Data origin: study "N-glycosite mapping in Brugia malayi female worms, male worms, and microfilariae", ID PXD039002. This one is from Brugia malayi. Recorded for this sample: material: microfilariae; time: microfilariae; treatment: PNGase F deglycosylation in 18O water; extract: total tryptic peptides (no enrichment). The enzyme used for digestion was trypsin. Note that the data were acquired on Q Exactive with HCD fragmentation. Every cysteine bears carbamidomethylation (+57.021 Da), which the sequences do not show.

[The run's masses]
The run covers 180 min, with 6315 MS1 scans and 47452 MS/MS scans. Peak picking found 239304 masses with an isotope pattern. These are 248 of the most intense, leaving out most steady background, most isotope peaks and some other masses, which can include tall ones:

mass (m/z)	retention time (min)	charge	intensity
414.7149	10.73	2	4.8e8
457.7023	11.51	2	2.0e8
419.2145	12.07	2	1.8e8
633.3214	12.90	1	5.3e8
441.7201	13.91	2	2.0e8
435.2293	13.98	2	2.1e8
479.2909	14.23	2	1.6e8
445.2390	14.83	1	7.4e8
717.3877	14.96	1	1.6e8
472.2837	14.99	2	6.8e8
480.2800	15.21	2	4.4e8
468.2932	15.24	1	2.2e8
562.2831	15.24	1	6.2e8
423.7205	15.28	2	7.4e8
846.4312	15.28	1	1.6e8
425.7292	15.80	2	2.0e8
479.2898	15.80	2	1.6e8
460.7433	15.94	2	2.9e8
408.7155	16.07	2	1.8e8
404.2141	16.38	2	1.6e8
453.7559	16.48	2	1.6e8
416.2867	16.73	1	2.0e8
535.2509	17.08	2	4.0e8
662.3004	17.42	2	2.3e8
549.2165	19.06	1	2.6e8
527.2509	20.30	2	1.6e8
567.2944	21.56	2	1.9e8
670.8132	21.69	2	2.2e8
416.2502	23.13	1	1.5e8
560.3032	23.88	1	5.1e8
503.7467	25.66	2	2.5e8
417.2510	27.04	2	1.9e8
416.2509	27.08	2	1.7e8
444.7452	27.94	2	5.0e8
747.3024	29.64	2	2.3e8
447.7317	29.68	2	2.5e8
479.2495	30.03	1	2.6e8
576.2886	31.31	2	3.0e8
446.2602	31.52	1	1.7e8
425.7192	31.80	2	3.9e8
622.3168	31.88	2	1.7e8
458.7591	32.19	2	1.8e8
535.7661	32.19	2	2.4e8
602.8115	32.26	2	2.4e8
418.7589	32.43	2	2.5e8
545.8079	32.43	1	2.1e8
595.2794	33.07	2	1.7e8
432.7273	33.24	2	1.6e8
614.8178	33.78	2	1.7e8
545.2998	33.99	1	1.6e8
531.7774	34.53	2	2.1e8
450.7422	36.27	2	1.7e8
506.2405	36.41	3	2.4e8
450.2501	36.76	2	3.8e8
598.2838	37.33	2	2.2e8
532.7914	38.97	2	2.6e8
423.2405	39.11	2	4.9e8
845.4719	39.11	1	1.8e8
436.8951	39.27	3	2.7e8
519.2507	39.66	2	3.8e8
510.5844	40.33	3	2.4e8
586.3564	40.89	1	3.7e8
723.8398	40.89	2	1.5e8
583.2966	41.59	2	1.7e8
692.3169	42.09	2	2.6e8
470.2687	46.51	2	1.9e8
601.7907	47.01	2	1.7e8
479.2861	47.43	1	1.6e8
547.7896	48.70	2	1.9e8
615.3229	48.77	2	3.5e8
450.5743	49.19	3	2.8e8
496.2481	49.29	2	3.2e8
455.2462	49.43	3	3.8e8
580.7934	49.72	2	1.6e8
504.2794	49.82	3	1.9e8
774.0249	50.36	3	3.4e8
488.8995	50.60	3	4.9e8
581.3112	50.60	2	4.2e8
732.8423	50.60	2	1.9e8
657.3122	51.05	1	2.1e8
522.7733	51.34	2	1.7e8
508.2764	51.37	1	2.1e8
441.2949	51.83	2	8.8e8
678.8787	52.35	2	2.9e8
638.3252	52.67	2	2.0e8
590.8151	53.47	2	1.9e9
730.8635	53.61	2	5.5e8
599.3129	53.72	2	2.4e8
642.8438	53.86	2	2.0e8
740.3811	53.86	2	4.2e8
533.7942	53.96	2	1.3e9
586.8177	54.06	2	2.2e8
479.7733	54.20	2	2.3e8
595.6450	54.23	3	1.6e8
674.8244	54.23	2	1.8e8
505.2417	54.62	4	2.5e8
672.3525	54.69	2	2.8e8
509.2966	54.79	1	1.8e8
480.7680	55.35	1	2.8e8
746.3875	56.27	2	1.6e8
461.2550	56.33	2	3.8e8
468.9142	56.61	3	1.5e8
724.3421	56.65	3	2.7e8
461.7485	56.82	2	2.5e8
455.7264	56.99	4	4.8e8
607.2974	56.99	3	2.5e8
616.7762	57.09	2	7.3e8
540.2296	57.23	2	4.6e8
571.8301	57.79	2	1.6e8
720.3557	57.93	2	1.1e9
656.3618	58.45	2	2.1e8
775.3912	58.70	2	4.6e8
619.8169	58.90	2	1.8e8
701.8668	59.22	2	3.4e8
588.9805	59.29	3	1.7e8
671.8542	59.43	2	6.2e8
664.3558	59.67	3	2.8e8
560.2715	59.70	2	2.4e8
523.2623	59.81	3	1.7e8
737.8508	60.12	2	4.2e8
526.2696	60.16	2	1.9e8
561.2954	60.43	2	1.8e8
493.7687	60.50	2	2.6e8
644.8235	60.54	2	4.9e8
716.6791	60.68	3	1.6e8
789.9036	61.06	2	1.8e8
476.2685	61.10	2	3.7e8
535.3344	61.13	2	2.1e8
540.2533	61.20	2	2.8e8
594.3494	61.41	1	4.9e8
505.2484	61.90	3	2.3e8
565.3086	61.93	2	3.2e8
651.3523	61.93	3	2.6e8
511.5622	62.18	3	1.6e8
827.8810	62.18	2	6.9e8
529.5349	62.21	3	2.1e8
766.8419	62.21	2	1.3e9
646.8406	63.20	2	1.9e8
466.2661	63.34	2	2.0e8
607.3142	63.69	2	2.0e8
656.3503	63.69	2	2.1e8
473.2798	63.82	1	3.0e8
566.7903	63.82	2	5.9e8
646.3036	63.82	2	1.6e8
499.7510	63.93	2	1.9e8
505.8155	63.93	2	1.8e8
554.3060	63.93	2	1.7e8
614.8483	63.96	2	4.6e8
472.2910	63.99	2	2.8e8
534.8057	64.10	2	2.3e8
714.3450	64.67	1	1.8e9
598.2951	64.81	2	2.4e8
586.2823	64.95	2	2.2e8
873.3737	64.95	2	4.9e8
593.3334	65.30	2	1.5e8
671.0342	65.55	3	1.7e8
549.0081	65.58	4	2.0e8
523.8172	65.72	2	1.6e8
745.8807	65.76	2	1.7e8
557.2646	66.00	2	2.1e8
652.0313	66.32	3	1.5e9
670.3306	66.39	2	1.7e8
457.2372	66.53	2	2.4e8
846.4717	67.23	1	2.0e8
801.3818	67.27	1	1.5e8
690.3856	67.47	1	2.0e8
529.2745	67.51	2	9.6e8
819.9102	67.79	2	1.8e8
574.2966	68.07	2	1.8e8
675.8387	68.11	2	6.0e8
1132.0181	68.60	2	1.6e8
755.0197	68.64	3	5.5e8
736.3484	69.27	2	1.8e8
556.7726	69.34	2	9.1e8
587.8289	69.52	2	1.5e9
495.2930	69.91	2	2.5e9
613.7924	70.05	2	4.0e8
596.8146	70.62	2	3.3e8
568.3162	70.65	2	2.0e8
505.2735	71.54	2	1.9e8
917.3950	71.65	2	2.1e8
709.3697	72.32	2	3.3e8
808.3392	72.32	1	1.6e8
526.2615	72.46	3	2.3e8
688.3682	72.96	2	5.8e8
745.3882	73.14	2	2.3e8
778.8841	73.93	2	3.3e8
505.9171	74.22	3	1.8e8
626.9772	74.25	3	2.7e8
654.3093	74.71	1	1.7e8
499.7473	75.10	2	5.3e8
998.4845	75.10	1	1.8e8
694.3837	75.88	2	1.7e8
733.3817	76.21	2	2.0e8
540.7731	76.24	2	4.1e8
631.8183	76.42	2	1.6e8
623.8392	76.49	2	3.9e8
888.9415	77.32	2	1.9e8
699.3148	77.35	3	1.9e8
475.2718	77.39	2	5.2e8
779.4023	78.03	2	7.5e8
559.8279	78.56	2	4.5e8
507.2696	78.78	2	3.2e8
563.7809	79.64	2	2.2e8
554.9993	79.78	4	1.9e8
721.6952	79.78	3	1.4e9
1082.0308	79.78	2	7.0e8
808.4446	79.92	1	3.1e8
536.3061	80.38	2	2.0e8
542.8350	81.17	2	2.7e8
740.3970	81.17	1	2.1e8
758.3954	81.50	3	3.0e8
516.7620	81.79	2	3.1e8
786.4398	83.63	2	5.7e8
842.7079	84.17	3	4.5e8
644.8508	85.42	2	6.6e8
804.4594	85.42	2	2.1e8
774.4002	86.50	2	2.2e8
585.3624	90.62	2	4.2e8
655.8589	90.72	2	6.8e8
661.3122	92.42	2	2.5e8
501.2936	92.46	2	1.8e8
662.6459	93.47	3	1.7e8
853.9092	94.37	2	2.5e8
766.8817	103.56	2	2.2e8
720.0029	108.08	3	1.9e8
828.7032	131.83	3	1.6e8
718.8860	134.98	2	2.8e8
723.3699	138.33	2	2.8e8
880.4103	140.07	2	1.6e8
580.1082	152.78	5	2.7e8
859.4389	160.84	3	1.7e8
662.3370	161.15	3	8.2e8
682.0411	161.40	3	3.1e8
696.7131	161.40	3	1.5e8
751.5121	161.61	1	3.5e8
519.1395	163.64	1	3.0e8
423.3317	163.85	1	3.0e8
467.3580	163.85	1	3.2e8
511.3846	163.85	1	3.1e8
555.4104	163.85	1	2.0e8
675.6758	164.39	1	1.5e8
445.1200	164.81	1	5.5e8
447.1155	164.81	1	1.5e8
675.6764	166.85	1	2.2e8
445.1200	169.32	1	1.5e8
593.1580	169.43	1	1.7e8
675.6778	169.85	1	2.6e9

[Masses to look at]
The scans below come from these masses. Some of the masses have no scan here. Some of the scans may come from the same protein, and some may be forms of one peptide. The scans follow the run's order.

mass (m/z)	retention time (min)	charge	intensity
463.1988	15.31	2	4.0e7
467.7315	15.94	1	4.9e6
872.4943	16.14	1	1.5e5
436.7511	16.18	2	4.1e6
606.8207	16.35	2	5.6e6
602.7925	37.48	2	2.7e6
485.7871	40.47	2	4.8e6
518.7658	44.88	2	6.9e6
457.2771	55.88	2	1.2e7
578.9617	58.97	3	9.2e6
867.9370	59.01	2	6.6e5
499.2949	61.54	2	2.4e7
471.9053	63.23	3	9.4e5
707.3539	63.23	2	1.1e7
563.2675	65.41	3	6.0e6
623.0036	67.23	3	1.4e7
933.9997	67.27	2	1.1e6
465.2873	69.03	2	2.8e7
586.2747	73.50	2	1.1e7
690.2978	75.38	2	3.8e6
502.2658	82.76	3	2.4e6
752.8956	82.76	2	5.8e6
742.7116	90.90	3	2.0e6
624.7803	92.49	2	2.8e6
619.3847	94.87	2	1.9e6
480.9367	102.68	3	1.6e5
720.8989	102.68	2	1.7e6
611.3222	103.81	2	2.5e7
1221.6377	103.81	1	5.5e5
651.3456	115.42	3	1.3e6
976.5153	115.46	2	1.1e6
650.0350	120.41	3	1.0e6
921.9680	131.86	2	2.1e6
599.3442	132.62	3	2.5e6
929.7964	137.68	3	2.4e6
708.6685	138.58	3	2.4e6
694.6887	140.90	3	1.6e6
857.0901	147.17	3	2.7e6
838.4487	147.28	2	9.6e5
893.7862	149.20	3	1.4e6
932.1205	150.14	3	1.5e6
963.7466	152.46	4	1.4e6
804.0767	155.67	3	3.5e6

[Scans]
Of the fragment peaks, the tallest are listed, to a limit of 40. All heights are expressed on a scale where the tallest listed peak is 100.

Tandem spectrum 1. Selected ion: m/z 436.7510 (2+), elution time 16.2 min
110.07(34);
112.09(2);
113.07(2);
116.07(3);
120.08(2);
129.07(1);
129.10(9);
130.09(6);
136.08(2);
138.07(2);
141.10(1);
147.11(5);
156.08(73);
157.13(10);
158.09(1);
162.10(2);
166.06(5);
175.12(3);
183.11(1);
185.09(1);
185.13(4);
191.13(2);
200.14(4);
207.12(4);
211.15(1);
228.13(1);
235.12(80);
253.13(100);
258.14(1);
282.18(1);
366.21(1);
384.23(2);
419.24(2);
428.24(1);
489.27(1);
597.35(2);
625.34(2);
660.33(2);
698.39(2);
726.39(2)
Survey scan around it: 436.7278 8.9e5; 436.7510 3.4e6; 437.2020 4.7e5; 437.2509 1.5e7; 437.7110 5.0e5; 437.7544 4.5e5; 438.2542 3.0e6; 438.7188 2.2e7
Ranking:
1) NLRPSGTK - 0.90
Explained peaks: 112.09: immonium R-17; 129.10: y1-18; 130.09: y1-17; 147.11: y1; 200.14: a2; 228.13: b2; 384.23: b3; 428.24: precursor-17^2; 489.27: y5; 597.35: a6; 625.34: b6; 698.39: a7; 726.39: b7

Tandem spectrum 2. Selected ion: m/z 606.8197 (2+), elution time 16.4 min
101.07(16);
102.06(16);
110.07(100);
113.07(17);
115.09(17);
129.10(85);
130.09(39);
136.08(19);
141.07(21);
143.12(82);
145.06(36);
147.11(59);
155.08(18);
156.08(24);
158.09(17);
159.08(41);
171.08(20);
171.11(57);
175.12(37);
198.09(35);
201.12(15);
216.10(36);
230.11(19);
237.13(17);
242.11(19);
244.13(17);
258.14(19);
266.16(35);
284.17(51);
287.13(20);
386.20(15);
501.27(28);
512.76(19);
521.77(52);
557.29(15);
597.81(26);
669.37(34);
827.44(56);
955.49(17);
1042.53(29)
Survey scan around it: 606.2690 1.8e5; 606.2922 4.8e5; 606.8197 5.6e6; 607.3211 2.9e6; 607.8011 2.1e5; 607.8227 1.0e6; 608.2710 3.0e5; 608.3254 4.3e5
Ranking:
1) VASGAGTGTQVHK - 0.99
Explained peaks: 101.07: immonium Q; 110.07: immonium H; 129.10: y1-18; 130.09: y1-17; 141.07: internal AS-18; 143.12: a2; 145.06: internal SG; 147.11: y1; 159.08: internal AS; 171.11: b2; 198.09: internal ASG-18; 216.10: internal ASG; 230.11: internal TQ; 237.13: internal VH; 258.14: b3; 266.16: y2-18; 284.17: y2; 287.13: internal GTQ; 386.20: b5; 512.76: y11-18^2; 521.77: y11^2; 557.29: y12^2; 597.81: precursor-18^2; 669.37: y6; 827.44: y8; 955.49: y10; 1042.53: y11

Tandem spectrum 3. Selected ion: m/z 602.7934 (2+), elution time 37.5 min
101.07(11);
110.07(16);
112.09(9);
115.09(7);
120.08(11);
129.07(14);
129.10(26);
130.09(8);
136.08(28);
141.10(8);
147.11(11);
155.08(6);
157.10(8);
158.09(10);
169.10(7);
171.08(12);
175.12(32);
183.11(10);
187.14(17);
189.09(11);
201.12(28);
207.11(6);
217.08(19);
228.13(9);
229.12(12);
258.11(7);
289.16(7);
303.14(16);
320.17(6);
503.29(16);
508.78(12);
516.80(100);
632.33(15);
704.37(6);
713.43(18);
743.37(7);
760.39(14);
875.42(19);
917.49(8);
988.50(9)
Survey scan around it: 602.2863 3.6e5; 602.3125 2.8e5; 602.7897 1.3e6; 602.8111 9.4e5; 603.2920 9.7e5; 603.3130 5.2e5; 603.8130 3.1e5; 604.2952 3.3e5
Ranking:
1) TDLDQETLNR - 0.99
Explained peaks: 101.07: immonium Q; 112.09: immonium R-17; 158.09: y1-17; 175.12: y1; 189.09: a2; 217.08: b2; 289.16: y2; 503.29: y4; 632.33: y5; 743.37: y6-17; 760.39: y6; 875.42: y7; 988.50: y8

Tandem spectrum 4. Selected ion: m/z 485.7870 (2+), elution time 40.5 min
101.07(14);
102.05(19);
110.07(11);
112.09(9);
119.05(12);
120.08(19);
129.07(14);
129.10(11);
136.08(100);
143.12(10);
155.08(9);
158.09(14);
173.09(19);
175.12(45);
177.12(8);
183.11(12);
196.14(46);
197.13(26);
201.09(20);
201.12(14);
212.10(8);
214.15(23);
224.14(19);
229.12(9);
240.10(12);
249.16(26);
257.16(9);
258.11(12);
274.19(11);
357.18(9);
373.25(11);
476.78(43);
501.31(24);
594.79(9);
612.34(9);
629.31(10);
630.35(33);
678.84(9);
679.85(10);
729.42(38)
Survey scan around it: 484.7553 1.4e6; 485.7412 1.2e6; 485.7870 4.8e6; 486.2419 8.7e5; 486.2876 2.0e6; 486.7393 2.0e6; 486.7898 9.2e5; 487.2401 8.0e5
Ranking:
1) QLVEQVVR - 0.99
Explained peaks: 101.07: a1; 102.05: immonium E; 112.09: immonium R-17; 158.09: y1-17; 175.12: y1; 214.15: a2; 224.14: b2-18; 257.16: y2-17; 274.19: y2; 357.18: internal VEQ; 373.25: y3; 476.78: precursor-18^2; 501.31: y4; 612.34: y5-18; 630.35: y5; 729.42: y6

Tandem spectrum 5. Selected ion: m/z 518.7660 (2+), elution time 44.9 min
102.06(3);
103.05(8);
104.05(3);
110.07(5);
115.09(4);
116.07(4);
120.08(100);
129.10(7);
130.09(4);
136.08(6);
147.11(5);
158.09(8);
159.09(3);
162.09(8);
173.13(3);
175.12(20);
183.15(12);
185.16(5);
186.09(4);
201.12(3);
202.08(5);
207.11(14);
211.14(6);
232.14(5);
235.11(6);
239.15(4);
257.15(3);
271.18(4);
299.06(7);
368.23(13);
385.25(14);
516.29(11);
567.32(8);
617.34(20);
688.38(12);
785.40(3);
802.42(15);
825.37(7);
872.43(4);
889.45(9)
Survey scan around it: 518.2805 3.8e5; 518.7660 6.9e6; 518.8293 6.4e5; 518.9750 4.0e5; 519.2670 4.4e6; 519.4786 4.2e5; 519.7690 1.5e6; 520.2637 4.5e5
Ranking:
1) FSNATMPLR - 0.99
Explained peaks: 104.05: immonium M; 120.08: immonium F; 158.09: y1-17; 175.12: y1; 183.15: internal PL-28; 186.09: internal NA; 202.08: internal SN; 207.11: a2; 211.14: internal PL; 235.11: b2; 271.18: y2-17; 368.23: y3-17; 385.25: y3; 516.29: y4; 617.34: y5; 688.38: y6; 785.40: y7-17; 802.42: y7; 872.43: y8-17; 889.45: y8

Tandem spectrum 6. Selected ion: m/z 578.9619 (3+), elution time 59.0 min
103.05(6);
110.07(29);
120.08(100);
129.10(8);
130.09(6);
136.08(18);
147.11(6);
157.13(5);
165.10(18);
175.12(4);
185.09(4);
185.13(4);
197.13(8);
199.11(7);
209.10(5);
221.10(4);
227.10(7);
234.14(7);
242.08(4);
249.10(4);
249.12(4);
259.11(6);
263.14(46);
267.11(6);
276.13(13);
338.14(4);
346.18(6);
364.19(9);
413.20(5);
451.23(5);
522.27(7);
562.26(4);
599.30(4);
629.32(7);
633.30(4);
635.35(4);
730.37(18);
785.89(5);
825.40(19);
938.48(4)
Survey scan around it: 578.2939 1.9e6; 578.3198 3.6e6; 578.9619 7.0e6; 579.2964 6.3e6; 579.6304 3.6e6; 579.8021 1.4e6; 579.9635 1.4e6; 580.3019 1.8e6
Ranking:
1) FQALEHALPETTYSK - 0.99
Explained peaks: 110.07: immonium H; 120.08: immonium F; 129.10: y1-18; 130.09: y1-17; 136.08: immonium Y; 147.11: y1; 157.13: internal AL-28; 185.13: internal AL; 199.11: y3^2; 209.10: internal HA; 227.10: internal PE; 234.14: y2; 249.10: internal EH-18; 259.11: b2-17; 267.11: internal EH; 276.13: b2; 338.14: internal EHA; 413.20: y7^2; 451.23: internal ALEH; 599.30: y5; 730.37: y13^2; 825.40: y7; 938.48: y8

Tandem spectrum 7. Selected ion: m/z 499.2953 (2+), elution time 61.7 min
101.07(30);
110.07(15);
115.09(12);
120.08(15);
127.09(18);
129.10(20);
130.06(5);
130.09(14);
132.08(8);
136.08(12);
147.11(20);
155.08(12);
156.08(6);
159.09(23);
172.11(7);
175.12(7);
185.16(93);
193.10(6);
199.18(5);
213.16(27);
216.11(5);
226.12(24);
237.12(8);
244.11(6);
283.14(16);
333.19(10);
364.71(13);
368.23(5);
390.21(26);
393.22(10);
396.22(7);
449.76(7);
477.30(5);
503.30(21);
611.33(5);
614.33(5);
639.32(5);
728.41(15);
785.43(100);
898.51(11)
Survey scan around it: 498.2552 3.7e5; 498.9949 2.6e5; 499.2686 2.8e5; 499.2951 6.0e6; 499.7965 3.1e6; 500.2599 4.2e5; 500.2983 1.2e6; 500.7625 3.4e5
Ranking:
1) VLGPQIGWK - 0.99
Explained peaks: 101.07: immonium Q; 127.09: internal GP-28; 129.10: y1-18; 130.09: y1-17; 147.11: y1; 155.08: internal GP; 159.09: immonium W; 185.16: a2; 213.16: b2; 216.11: internal GW-28; 226.12: internal PQ; 244.11: internal GW; 283.14: internal GPQ; 333.19: y2; 364.71: y6^2; 390.21: y3; 393.22: y7^2; 396.22: internal LGPQ; 449.76: y8^2; 503.30: y4; 614.33: y5-17; 728.41: y6; 785.43: y7; 898.51: y8

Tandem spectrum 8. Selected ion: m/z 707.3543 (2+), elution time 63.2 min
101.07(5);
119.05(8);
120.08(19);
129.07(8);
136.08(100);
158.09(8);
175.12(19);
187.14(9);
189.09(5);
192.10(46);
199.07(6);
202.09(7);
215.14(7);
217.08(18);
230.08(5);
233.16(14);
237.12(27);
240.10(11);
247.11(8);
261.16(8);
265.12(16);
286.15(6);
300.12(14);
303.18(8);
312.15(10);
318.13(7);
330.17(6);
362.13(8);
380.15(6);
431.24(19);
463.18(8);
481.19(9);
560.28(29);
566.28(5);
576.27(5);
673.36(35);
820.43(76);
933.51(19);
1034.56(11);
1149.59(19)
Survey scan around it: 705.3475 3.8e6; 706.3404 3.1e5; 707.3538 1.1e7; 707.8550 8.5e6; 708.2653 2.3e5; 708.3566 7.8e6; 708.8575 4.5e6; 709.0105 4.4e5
Ranking:
1) YTDTLFIEQQR - 0.99
Explained peaks: 101.07: immonium Q; 120.08: immonium F; 136.08: immonium Y; 158.09: y1-17; 175.12: y1; 187.14: internal TL-28; 189.09: internal TD-28; 199.07: internal TD-18; 215.14: internal TL; 217.08: internal TD; 233.16: internal LF-28; 237.12: a2; 247.11: b2-18; 261.16: internal LF; 265.12: b2; 286.15: y2-17; 300.12: internal TDT-18; 303.18: y2; 312.15: internal DTL-18; 318.13: internal TDT; 330.17: internal DTL; 362.13: b3-18; 380.15: b3; 431.24: y3; 463.18: b4-18; 481.19: b4; 560.28: y4; 576.27: b5-18; 673.36: y5; 820.43: y6; 933.51: y7; 1034.56: y8; 1149.59: y9

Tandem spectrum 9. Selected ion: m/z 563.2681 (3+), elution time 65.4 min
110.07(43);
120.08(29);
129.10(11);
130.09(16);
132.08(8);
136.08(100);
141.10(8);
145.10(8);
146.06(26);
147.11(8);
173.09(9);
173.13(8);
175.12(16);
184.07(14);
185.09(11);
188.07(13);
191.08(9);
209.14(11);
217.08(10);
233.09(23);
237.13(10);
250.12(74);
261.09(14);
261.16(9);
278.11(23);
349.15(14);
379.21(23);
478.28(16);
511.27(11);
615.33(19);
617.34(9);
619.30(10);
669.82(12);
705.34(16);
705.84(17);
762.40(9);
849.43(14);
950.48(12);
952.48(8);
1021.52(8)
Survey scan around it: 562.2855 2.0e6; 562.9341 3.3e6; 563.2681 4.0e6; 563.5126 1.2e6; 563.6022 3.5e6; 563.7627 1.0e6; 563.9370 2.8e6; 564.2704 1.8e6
Ranking:
1) NYATTDATSFHVFGR picked at isotope +1 - 0.99
Explained peaks: 110.07: immonium H; 120.08: immonium F; 136.08: immonium Y; 145.10: internal AT-28; 173.09: internal AT; 175.12: y1; 209.14: internal HV-28; 217.08: internal TD; 237.13: internal HV; 250.12: a2; 261.09: b2-17; 278.11: b2; 349.15: b3; 379.21: y3; 478.28: y4; 511.27: y9^2; 615.33: y5; 619.30: y11^2; 669.82: y12^2; 705.34: y13^2; 705.84: y13^2 M+1; 762.40: y6; 849.43: y7; 950.48: y8; 1021.52: y9

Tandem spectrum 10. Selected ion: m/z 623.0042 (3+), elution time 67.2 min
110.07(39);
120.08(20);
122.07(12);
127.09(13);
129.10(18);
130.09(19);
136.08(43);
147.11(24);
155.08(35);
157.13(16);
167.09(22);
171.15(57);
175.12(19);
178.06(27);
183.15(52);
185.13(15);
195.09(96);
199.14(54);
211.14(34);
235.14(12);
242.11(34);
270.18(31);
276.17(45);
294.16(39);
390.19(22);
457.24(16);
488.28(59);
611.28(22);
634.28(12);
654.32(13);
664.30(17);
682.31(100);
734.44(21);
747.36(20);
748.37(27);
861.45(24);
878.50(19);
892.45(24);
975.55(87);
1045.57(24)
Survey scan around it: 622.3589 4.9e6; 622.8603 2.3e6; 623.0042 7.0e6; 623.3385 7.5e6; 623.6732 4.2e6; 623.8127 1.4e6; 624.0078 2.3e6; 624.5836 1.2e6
Ranking:
1) GHVTTDAPIPGSPLYTIK - 0.99
Explained peaks: 110.07: immonium H; 127.09: internal PG-28; 129.10: y1-18; 130.09: y1-17; 136.08: immonium Y; 147.11: y1; 155.08: internal PG; 167.09: a2; 183.15: internal PI-28; 195.09: b2; 211.14: internal PI; 242.11: internal PGS; 294.16: b3; 390.19: b8^2; 488.28: y9^2; 611.28: b6; 654.32: a7; 664.30: b7-18; 682.31: b7; 734.44: y6; 878.50: y8; 892.45: b9; 975.55: y9

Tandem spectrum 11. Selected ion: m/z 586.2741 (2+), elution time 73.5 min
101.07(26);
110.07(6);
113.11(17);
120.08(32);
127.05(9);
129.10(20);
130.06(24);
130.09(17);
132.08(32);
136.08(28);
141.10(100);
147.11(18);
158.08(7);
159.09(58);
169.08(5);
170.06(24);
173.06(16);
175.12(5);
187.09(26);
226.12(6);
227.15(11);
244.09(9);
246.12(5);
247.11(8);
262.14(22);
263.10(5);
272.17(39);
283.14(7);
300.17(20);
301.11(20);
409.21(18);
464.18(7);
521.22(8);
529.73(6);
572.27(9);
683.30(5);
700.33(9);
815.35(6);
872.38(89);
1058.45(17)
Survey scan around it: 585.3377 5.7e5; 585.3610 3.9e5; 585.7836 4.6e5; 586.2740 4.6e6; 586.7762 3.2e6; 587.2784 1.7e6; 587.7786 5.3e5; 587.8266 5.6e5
Ranking:
1) LWGDQYFDK - 0.99
Explained peaks: 101.07: immonium Q; 120.08: immonium F; 129.10: y1-18; 130.09: y1-17; 136.08: immonium Y; 147.11: y1; 159.09: immonium W; 173.06: internal GD; 244.09: internal DQ; 262.14: y2; 263.10: internal FD; 272.17: a2; 300.17: b2; 301.11: internal GDQ; 409.21: y3; 464.18: internal GDQY; 521.22: y8-17^2; 529.73: y8^2; 572.27: y4; 683.30: y5-17; 700.33: y5; 815.35: y6; 872.38: y7; 1058.45: y8

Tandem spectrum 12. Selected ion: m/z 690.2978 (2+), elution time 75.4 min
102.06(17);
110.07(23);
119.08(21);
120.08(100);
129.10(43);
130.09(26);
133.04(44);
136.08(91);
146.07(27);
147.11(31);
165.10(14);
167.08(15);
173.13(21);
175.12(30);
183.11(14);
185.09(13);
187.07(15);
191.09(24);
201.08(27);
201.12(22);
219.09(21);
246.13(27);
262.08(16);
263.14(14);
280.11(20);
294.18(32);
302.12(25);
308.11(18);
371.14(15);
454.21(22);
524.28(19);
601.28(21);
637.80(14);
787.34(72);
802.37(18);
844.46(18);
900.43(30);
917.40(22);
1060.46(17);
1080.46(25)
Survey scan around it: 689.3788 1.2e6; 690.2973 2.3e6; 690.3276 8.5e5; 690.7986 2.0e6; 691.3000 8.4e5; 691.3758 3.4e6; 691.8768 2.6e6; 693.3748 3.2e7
Ranking: unidentified

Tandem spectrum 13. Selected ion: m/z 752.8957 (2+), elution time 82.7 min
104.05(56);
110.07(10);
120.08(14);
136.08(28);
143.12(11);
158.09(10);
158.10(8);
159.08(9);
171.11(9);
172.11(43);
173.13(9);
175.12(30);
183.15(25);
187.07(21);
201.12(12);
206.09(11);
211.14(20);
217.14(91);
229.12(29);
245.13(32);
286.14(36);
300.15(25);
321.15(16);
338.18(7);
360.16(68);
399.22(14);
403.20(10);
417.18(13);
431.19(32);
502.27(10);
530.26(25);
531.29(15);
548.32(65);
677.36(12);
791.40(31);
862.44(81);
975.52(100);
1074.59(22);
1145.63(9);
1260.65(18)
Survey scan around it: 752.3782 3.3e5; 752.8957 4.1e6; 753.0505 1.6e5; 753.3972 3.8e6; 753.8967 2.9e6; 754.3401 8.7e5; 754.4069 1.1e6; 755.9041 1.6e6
Ranking:
1) MLDAVIANEPLYR - 0.99
Explained peaks: 104.05: immonium M; 136.08: immonium Y; 143.12: internal AV-28; 158.09: y1-17; 159.08: internal DA-28; 171.11: internal AV; 175.12: y1; 183.15: internal PL-28; 187.07: internal DA; 201.12: internal LD-28; 211.14: internal PL; 217.14: a2; 229.12: internal LD; 245.13: b2; 286.14: internal DAV; 300.15: internal LDA; 321.15: y2-17; 338.18: y2; 360.16: b3; 399.22: internal LDAV; 403.20: a4; 431.19: b4; 502.27: a5; 530.26: b5; 531.29: y4-17; 548.32: y4; 677.36: y5; 791.40: y6; 862.44: y7; 975.52: y8; 1074.59: y9; 1145.63: y10; 1260.65: y11

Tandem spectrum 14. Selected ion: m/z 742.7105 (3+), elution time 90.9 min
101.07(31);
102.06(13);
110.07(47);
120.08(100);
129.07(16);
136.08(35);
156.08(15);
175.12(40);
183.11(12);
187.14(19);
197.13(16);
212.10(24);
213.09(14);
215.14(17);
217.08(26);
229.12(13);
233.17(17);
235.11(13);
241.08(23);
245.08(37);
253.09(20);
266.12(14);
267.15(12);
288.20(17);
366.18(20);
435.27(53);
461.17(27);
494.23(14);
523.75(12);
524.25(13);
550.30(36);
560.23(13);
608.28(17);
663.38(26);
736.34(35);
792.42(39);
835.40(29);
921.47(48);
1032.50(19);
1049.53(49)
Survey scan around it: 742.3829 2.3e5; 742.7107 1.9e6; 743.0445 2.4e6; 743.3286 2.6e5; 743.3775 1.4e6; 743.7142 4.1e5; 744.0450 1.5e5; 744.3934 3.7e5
Ranking:
1) IDHQNQVQTLQEEIDFIR - 0.99
Explained peaks: 101.07: immonium Q; 102.06: immonium E; 110.07: immonium H; 120.08: immonium F; 175.12: y1; 187.14: internal TL-28; 197.13: internal TL-18; 215.14: internal TL; 229.12: b2; 253.09: internal DH; 266.12: internal HQ; 288.20: y2; 366.18: b3; 435.27: y3; 494.23: b4; 523.75: b9-18^2; 524.25: b9-18^2 M+1; 550.30: y4; 608.28: b5; 663.38: y5; 736.34: b6; 792.42: y6; 835.40: b7; 921.47: y7; 1032.50: y8-17; 1049.53: y8

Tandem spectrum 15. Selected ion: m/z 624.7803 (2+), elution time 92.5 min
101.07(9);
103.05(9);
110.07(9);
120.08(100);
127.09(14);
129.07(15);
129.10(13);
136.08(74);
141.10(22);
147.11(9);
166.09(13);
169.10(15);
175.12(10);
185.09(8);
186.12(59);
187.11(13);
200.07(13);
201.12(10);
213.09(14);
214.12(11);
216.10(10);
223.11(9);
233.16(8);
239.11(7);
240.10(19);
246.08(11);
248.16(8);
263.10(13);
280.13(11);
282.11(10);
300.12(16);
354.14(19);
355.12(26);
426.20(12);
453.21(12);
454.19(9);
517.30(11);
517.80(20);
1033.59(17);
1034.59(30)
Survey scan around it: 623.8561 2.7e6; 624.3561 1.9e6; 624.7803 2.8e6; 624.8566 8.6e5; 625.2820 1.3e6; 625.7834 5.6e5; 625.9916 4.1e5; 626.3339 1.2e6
Ranking:
1) QQDVFSYTNF - 0.60
Explained peaks: 101.07: a1; 120.08: immonium F; 136.08: immonium Y; 166.09: y1; 216.10: internal TN; 239.11: b2-18; 240.10: b2-17; 263.10: y2-17; 280.13: y2; 354.14: b3-18; 355.12: b3-17; 453.21: b4-18; 454.19: b4-17

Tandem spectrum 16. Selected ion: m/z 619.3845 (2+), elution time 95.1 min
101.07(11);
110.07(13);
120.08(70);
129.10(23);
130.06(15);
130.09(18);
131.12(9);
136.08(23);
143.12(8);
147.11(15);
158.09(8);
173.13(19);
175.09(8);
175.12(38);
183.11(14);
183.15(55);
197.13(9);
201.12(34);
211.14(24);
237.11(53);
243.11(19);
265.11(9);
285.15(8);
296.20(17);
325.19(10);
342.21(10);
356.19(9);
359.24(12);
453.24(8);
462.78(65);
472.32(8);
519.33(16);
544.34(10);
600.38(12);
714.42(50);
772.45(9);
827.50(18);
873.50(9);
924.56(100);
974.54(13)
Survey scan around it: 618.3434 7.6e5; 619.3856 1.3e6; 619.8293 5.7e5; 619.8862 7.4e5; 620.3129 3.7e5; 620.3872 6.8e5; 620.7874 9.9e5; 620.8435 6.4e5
Ranking:
1) LSLPINQIALR - 0.99
Explained peaks: 101.07: immonium Q; 158.09: y1-17; 173.13: a2; 175.12: y1; 183.11: b2-18; 183.15: internal LP-28; 201.12: b2; 211.14: internal LP; 243.11: internal NQ; 296.20: b3-18; 325.19: internal PIN; 342.21: y3-17; 356.19: internal INQ; 359.24: y3; 453.24: internal PINQ; 462.78: y8^2; 472.32: y4; 519.33: y9^2; 600.38: y5; 714.42: y6; 827.50: y7; 924.56: y8

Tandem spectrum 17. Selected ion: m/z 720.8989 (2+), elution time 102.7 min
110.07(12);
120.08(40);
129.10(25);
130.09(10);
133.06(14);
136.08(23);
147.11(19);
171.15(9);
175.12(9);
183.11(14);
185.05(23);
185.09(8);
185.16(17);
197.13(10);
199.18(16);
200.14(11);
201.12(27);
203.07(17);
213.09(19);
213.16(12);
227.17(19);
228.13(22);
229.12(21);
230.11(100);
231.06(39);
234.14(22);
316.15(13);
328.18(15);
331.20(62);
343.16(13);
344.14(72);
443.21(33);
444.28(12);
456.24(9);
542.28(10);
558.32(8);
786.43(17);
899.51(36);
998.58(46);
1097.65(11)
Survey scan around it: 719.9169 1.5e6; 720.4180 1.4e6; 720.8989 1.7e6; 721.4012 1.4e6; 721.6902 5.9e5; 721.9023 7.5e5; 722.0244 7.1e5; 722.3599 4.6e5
Ranking:
1) DDLVVLDLNLPSK - 0.99
Explained peaks: 129.10: y1-18; 130.09: y1-17; 147.11: y1; 185.09: internal PS; 185.16: internal LV-28; 200.14: internal LN-28; 201.12: internal DL-28; 203.07: a2; 213.16: internal LV; 228.13: internal LN; 229.12: internal DL; 231.06: b2; 234.14: y2; 316.15: a3; 328.18: internal DLV; 331.20: y3; 343.16: internal DLN; 344.14: b3; 443.21: b4; 444.28: y4; 456.24: internal LDLN; 542.28: b5; 558.32: y5; 786.43: y7; 899.51: y8; 998.58: y9; 1097.65: y10

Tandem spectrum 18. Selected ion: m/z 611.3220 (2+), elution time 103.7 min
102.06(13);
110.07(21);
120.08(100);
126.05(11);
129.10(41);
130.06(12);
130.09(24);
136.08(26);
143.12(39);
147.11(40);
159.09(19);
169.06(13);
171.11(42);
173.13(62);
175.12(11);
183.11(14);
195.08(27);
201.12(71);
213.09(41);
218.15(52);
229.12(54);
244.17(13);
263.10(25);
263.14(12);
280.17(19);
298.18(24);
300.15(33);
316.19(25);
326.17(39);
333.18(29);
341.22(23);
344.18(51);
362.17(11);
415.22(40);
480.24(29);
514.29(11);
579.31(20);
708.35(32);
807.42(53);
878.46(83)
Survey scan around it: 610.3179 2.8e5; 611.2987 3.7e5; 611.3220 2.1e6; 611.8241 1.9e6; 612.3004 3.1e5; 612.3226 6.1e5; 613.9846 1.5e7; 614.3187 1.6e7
Ranking:
1) [+42.0106]-TSIAVEVFDAK - 0.99
Explained peaks: 102.06: immonium E; 120.08: immonium F; 129.10: y1-18; 130.09: y1-17; 143.12: internal AV-28; 147.11: y1; 171.11: internal AV; 201.12: y2-17; 213.09: b2-18; 218.15: y2; 229.12: internal VE; 263.10: internal FD; 300.15: internal AVE; 316.19: a3; 326.17: b3-18; 333.18: y3; 344.18: b3; 362.17: internal VFD; 415.22: b4; 480.24: y4; 514.29: b5; 579.31: y5; 708.35: y6; 807.42: y7; 878.46: y8

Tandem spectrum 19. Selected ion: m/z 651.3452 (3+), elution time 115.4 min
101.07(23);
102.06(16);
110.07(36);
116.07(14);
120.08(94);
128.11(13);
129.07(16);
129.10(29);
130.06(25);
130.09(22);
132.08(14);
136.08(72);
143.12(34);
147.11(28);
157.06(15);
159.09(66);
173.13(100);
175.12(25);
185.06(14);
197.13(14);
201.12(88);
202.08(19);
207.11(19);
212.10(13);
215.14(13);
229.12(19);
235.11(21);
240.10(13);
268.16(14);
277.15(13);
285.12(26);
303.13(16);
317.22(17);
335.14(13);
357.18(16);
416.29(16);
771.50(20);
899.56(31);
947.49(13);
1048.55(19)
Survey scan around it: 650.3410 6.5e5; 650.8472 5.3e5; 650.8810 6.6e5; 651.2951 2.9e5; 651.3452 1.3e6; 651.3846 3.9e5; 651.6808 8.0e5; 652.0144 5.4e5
Ranking:
1) SIAYLENITSDESIVGIK - 0.90
Explained peaks: 102.06: immonium E; 129.10: y1-18; 130.09: y1-17; 136.08: immonium Y; 147.11: y1; 173.13: a2; 201.12: b2; 317.22: y3; 357.18: internal LEN; 416.29: y4; 947.49: y9; 1048.55: y10

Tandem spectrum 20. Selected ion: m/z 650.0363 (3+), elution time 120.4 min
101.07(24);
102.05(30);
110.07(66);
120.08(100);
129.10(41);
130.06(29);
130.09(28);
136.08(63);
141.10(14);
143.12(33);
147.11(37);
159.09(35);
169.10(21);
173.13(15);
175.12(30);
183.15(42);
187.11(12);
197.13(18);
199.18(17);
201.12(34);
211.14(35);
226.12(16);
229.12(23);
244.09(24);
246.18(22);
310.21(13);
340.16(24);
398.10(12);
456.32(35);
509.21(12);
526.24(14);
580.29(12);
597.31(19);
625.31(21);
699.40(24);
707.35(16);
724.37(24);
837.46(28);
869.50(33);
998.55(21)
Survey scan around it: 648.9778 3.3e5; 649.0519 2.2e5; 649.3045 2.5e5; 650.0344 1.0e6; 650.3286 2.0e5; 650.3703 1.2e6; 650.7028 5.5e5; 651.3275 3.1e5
Ranking:
1) VPAGNWVLIEGIDQPIVK - 0.99
Explained peaks: 101.07: immonium Q; 102.05: immonium E; 129.10: y1-18; 130.09: y1-17; 147.11: y1; 159.09: immonium W; 197.13: b2; 226.12: internal PAG; 246.18: y2; 310.21: internal PIV; 340.16: internal PAGN; 456.32: y4; 526.24: internal PAGNW; 597.31: a6; 625.31: b6; 699.40: y6; 707.35: b7-17; 724.37: b7; 837.46: b8; 869.50: y8; 998.55: y9

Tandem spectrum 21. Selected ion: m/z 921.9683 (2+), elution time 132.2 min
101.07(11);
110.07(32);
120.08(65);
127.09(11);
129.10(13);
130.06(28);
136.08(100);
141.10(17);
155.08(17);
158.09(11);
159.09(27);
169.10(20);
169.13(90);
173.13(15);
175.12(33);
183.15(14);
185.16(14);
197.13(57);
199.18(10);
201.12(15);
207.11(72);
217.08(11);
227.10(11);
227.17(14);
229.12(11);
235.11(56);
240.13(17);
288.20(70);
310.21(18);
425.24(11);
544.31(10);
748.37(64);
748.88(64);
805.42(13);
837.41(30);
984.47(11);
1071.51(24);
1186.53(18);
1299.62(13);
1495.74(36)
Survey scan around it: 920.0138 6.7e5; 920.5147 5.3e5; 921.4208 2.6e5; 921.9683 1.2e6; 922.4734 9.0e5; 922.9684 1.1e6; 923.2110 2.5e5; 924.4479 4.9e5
Ranking:
1) AYIPVIDSFGFETDLR - 0.99
Explained peaks: 120.08: immonium F; 136.08: immonium Y; 158.09: y1-17; 169.13: internal PV-28; 175.12: y1; 197.13: internal PV; 201.12: internal ID-28; 207.11: a2; 217.08: internal TD; 229.12: internal ID; 235.11: b2; 288.20: y2; 310.21: internal IPV; 425.24: internal PVID; 544.31: b5; 748.37: y13^2; 748.88: y13^2 M+1; 837.41: y7; 984.47: y8; 1071.51: y9; 1186.53: y10; 1299.62: y11; 1495.74: y13

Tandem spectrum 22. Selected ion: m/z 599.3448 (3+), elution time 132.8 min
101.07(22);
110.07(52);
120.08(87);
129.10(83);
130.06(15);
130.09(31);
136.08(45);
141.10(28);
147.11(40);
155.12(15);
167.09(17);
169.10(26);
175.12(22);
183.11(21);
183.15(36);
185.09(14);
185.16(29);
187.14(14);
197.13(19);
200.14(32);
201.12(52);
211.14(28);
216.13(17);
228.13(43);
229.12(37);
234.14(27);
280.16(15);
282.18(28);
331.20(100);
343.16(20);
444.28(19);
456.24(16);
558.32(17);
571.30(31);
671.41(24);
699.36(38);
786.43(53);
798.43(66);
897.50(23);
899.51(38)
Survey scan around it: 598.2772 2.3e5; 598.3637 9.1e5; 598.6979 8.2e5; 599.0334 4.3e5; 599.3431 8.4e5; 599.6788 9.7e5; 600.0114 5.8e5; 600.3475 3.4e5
Against scan 17, this peptide measures about 355.23 Da heavier. The peaks in common include that scan's y1, y2, y3, y4, y5, y7 and y8. Shifted by that mass: scan 17's b3 to 699.36 (b6 here), b4 to 798.43 (b7 here), b5 to 897.50 (b8 here).
Ranking:
1) NLKDDLVVLDLNLPSK - 0.99
Explained peaks: 129.10: y1-18; 130.09: y1-17; 147.11: y1; 183.15: internal LP-28; 185.09: internal PS; 200.14: a2; 201.12: internal DL-28; 211.14: internal LP; 216.13: y2-18; 228.13: b2; 229.12: internal DL; 234.14: y2; 331.20: y3; 343.16: internal DLN; 444.28: y4; 456.24: internal LDLN; 558.32: y5; 671.41: y6; 699.36: b6; 786.43: y7; 798.43: b7; 897.50: b8; 899.51: y8

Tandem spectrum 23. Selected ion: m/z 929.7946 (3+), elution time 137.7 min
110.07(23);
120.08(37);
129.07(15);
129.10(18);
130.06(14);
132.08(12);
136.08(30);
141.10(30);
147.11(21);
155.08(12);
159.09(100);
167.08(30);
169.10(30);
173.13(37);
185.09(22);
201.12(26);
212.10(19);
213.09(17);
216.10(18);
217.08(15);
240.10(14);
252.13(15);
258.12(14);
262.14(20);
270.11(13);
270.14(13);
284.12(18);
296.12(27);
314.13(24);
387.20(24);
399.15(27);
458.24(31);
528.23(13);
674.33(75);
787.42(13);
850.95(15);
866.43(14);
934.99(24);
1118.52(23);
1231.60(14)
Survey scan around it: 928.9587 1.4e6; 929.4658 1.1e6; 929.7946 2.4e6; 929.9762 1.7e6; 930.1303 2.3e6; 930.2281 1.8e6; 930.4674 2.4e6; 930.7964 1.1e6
Ranking:
1) SIWAFGPDTTGPNVLLDDTLPSEVDK - 0.90
Explained peaks: 120.08: immonium F; 129.10: y1-18; 147.11: y1; 155.08: internal GP; 159.09: immonium W; 167.08: internal PS-18; 173.13: a2; 185.09: internal PS; 201.12: b2; 212.10: internal PN; 213.09: internal PD; 217.08: internal DT; 258.12: internal WA; 262.14: y2; 270.11: internal GPD; 296.12: internal PDT-18; 314.13: internal PDT; 387.20: b3; 458.24: b4; 528.23: internal PSEVD; 674.33: y6; 787.42: y7; 1118.52: y10; 1231.60: y11

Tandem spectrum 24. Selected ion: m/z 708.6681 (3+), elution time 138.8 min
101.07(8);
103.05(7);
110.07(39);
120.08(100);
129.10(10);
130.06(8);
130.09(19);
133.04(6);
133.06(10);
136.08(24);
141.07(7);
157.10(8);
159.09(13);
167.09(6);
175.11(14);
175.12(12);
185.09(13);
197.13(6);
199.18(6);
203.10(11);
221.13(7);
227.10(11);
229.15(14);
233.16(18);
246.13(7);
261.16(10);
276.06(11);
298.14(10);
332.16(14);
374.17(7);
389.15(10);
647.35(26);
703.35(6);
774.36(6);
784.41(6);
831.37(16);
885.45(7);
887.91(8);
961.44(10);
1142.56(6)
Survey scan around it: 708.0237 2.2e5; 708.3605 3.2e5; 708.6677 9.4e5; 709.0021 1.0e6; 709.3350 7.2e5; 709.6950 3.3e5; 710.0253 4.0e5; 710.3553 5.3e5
Ranking:
1) TTFIDCLMEQTHPEFVR - 0.99
Explained peaks: 101.07: immonium Q; 110.07: immonium H; 120.08: immonium F; 133.04: immonium C(cam); 175.11: a2; 175.12: y1; 185.09: b2-18; 203.10: b2; 227.10: internal PE; 233.16: internal FI-28; 261.16: internal FI; 276.06: internal DC; 332.16: b3-18; 374.17: internal PEF; 389.15: internal IDC; 647.35: y5; 784.41: y6; 831.37: y13^2; 885.45: y7; 887.91: y14^2; 961.44: y15^2; 1142.56: y9

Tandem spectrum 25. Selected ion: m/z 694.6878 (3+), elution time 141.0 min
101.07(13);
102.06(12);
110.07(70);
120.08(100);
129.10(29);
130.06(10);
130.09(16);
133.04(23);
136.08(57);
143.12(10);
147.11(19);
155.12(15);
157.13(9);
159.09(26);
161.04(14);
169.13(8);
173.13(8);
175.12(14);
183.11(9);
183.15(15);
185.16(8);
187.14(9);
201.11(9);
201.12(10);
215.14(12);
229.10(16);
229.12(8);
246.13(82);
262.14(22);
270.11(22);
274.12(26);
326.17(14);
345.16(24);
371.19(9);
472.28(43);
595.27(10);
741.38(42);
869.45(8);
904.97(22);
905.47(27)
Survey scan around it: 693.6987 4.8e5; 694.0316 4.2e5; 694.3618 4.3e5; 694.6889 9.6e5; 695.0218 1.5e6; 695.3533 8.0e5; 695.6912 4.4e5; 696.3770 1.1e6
Ranking:
1) CLAVFSHWQIVPGDPLDK - 0.90
Explained peaks: 101.07: immonium Q; 110.07: immonium H; 120.08: immonium F; 129.10: y1-18; 130.09: y1-17; 133.04: a1; 147.11: y1; 159.09: immonium W; 201.12: internal LD-28; 229.12: internal LD; 246.13: a2; 262.14: y2; 270.11: internal PGD; 274.12: b2; 326.17: internal DPL; 345.16: b3; 371.19: y7^2; 472.28: y4; 595.27: internal PGDPLD; 741.38: y7; 869.45: y15^2; 904.97: y16^2; 905.47: y16^2 M+1

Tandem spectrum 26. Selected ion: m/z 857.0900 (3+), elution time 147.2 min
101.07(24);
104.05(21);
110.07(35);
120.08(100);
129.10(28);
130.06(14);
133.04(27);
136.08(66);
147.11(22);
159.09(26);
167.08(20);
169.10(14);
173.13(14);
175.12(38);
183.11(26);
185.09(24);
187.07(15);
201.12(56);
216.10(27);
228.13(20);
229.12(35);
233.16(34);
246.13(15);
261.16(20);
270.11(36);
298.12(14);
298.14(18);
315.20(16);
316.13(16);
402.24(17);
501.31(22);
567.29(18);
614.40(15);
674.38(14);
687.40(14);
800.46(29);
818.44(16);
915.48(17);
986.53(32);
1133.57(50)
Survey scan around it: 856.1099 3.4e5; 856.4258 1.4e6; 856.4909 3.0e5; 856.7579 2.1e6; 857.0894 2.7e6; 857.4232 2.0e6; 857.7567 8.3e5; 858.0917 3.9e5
Ranking:
1) IFSQVVGDVDTCLPSMMAELNIK picked at isotope +2 - 0.90
Explained peaks: 101.07: immonium Q; 104.05: immonium M; 120.08: immonium F; 129.10: y1-18; 133.04: immonium C(cam); 147.11: y1; 233.16: a2; 261.16: b2; 298.12: internal PSM-18; 316.13: internal PSM; 567.29: y10^2; 674.38: b6; 687.40: y6; 818.44: y7; 1133.57: y10

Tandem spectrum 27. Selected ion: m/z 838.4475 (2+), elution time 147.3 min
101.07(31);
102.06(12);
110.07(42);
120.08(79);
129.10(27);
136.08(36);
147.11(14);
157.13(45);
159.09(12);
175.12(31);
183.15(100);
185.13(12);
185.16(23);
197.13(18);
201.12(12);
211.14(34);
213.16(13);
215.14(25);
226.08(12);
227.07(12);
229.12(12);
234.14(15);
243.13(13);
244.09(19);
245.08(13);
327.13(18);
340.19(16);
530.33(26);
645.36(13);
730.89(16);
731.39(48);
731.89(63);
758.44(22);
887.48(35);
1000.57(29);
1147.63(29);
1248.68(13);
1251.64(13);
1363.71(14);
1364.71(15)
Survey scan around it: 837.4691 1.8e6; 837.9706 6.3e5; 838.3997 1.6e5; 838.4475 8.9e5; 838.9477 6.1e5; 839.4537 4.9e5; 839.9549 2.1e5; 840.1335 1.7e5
Ranking:
1) AIQDTFLELDELLR - 0.99
Explained peaks: 101.07: immonium Q; 102.06: immonium E; 120.08: immonium F; 157.13: a2; 175.12: y1; 185.13: b2; 530.33: y4; 645.36: y5; 758.44: y6; 887.48: y7; 1000.57: y8; 1147.63: y9; 1248.68: y10; 1363.71: y11; 1364.71: y11 M+1

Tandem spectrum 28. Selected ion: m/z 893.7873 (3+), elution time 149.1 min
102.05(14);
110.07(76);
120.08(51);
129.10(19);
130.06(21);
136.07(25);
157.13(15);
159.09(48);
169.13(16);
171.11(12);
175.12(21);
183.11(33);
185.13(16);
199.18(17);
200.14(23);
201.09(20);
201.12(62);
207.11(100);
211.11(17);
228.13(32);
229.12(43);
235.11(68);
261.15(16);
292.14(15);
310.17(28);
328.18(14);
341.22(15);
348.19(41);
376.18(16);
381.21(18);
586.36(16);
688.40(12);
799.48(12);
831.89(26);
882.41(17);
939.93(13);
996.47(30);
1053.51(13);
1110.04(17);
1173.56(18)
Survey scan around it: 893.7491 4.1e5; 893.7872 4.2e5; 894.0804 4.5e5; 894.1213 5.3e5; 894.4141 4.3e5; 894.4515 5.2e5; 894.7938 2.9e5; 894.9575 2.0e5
Ranking:
1) SFLLNIIDTPGHVNFSDEVTAAYR - 0.90
Explained peaks: 102.05: immonium E; 110.07: immonium H; 120.08: immonium F; 136.07: immonium Y; 175.12: y1; 183.11: internal VT-18; 200.14: internal LN-28; 201.12: internal VT; 207.11: a2; 228.13: internal LN; 229.12: internal ID; 235.11: b2; 292.14: internal PGH; 341.22: internal LLN; 348.19: b3; 688.40: b6; 831.89: y15^2; 882.41: y16^2; 939.93: y17^2; 996.47: y18^2; 1110.04: y20^2

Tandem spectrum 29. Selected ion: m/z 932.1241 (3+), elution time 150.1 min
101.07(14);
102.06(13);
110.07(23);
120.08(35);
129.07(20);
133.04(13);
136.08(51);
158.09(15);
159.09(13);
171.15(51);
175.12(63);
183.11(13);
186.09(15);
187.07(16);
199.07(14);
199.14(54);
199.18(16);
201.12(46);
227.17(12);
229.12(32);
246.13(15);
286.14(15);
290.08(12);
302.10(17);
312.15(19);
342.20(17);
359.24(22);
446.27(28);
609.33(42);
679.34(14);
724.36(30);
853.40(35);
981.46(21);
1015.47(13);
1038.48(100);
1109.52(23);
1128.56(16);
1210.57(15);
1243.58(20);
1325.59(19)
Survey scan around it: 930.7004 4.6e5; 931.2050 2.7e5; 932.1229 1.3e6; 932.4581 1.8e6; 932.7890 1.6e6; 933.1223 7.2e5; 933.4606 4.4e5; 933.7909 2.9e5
Ranking:
1) VVLDGEECLIDILDTAGQEDYSAIR - 0.99
Explained peaks: 101.07: immonium Q; 102.06: immonium E; 129.07: internal AG; 133.04: immonium C(cam); 136.08: immonium Y; 158.09: y1-17; 171.15: a2; 175.12: y1; 186.09: internal GQ; 187.07: internal GE; 199.14: b2; 199.18: internal LI-28; 201.12: internal LD-28; 227.17: internal LI; 229.12: internal LD; 286.14: internal LDG; 290.08: internal EC; 302.10: internal DGE; 342.20: internal LID; 359.24: y3; 446.27: y4; 609.33: y5; 724.36: y6; 853.40: y7; 981.46: y8; 1015.47: b9; 1038.48: y9; 1109.52: y10; 1128.56: b10; 1210.57: y11; 1243.58: b11; 1325.59: y12

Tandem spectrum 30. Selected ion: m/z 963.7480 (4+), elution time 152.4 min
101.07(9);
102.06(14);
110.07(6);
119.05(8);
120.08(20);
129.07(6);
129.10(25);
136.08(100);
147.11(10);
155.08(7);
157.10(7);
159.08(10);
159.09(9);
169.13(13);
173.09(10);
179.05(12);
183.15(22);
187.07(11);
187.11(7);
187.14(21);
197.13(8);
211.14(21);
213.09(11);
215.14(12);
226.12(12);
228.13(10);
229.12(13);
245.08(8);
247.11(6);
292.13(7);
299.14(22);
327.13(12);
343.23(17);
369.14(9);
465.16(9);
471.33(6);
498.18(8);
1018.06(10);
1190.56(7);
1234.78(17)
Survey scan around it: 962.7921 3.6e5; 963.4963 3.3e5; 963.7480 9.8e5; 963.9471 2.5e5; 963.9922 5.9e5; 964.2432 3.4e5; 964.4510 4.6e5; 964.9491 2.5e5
Ranking:
1) YYATAVEIYGEDVETIVQEEDAQPLTEPIIKPVK picked at isotope +1 - 0.55
Explained peaks: 101.07: immonium Q; 102.06: immonium E; 129.10: y1-18; 136.08: immonium Y; 147.11: y1; 299.14: a2; 327.13: b2; 343.23: y3; 465.16: internal YGED; 471.33: y4; 1234.78: y11

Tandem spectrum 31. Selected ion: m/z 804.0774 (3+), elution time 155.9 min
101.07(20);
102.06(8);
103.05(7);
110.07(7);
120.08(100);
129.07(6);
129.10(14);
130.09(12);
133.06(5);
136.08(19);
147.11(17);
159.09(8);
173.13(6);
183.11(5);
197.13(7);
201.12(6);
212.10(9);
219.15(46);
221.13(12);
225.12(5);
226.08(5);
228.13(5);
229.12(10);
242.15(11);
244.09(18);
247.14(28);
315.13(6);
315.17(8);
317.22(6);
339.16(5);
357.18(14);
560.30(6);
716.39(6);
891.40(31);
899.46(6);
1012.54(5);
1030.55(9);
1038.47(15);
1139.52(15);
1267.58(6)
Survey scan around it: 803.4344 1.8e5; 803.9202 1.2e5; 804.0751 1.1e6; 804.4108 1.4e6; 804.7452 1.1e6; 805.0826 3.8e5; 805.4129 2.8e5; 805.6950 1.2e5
Ranking:
1) FVLDQINSLLQTFSDENEAVK - 0.99
Explained peaks: 101.07: immonium Q; 102.06: immonium E; 120.08: immonium F; 129.10: y1-18; 130.09: y1-17; 147.11: y1; 173.13: internal SL-28; 183.11: internal SL-18; 201.12: internal SL; 219.15: a2; 228.13: internal IN; 229.12: internal LD; 242.15: internal QI; 244.09: internal DQ; 247.14: b2; 315.13: internal NEA; 315.17: internal INS; 317.22: y3; 357.18: internal LDQ; 560.30: y5; 716.39: b6; 891.40: y8; 899.46: b8-18; 1012.54: b9-18; 1030.55: b9; 1038.47: y9; 1139.52: y10; 1267.58: y11

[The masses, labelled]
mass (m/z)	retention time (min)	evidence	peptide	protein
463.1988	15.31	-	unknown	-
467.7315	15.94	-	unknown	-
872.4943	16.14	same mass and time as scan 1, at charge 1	NLRPSGTK	Bma-art-1
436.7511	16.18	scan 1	NLRPSGTK	Bma-art-1
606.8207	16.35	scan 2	VASGAGTGTQVHK	Bma-ral-1
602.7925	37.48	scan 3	TDLDQETLNR	Bm3908 (A0A0H5SA23)
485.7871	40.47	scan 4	QLVEQVVR	Bm3908 (A0A0H5SA23)
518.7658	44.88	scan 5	FSNATMPLR	Bma-art-1
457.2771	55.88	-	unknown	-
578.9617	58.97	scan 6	FQALEHALPETTYSK	bma-eftu-2
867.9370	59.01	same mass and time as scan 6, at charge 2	FQALEHALPETTYSK	bma-eftu-2
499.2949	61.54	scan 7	VLGPQIGWK	Bma-art-1
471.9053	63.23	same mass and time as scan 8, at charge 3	YTDTLFIEQQR	bma-eftu-2
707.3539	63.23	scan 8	YTDTLFIEQQR	bma-eftu-2
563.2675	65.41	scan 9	NYATTDATSFHVFGR picked at isotope +1	bma-eftu-2
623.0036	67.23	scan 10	GHVTTDAPIPGSPLYTIK	bma-eftu-2
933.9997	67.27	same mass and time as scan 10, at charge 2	GHVTTDAPIPGSPLYTIK	bma-eftu-2
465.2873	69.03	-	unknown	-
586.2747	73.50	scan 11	LWGDQYFDK	bma-eftu-2
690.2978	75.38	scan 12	unknown	-
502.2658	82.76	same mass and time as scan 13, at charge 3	MLDAVIANEPLYR	bma-eftu-2
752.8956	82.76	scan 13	MLDAVIANEPLYR	bma-eftu-2
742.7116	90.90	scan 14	IDHQNQVQTLQEEIDFIR	Bm3908 (A0A0H5SA23)
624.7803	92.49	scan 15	QQDVFSYTNF (uncertain)	bma-eftu-2, if the peptide is right
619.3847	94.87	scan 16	LSLPINQIALR	Bma-art-1
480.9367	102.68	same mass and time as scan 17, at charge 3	DDLVVLDLNLPSK	Bma-art-1
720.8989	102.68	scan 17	DDLVVLDLNLPSK	Bma-art-1
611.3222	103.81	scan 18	[+42.0106]-TSIAVEVFDAK	Bma-art-1
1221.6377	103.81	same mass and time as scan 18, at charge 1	[+42.0106]-TSIAVEVFDAK	Bma-art-1
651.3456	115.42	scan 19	SIAYLENITSDESIVGIK	Bma-art-1
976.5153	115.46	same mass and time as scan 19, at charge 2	SIAYLENITSDESIVGIK	Bma-art-1
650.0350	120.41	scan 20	VPAGNWVLIEGIDQPIVK	bma-eftu-2
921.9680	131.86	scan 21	AYIPVIDSFGFETDLR	bma-eftu-2
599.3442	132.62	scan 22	NLKDDLVVLDLNLPSK	Bma-art-1
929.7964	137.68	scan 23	SIWAFGPDTTGPNVLLDDTLPSEVDK	bma-eftu-2
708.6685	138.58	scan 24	TTFIDCLMEQTHPEFVR	bma-eftu-2
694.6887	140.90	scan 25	CLAVFSHWQIVPGDPLDK	bma-eftu-2
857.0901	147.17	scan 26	IFSQVVGDVDTCLPSMMAELNIK picked at isotope +2	bma-eftu-2
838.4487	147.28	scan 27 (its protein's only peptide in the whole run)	AIQDTFLELDELLR	protein-serine/threonine phosphatase (A0A0K0JCW7) (rests on one peptide)
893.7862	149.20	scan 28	SFLLNIIDTPGHVNFSDEVTAAYR	bma-eftu-2
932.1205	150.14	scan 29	VVLDGEECLIDILDTAGQEDYSAIR	Bma-ral-1
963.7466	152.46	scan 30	YYATAVEIYGEDVETIVQEEDAQPLTEPIIKPVK picked at isotope +1 (uncertain)	bma-eftu-2, if the peptide is right
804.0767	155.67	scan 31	FVLDQINSLLQTFSDENEAVK	bma-eftu-2

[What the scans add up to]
- Scans 1, 5, 7, 16, 17, 18, 19 and 22: 8 peptides of very-long-chain enoyl-CoA reductase (Bma-art-1, A0A0K0J501). These scans cover residues 2-12, 17-34, 41-51, 58-73, 81-89, 151-159 and 217-224 of its 308 residues.
- Scans 2 and 29: 2 peptides of small monomeric GTPase (Bma-ral-1, A0A7I4KLU1). These scans cover residues 83-95 and 134-158 of its 289 residues.
- Scans 3, 4 and 14: 3 peptides of Bm3908 (Bm3908, A0A0H5SA23). These scans cover residues 214-241 and 421-428 of its 573 residues.
- Scans 6, 8, 9, 10, 11, 13, 20, 21, 23, 24, 25, 26, 28 and 31: 14 peptides of BMA-EFTU-2 (bma-eftu-2, A0A1U7F448). These scans cover residues 106-120, 147-163, 171-181, 201-224, 284-304, 348-356, 385-407, 486-500, 549-566, 736-761, 796-808, 860-893 and 902-919 of its 978 residues. Scans 15 and 30 may belong here too.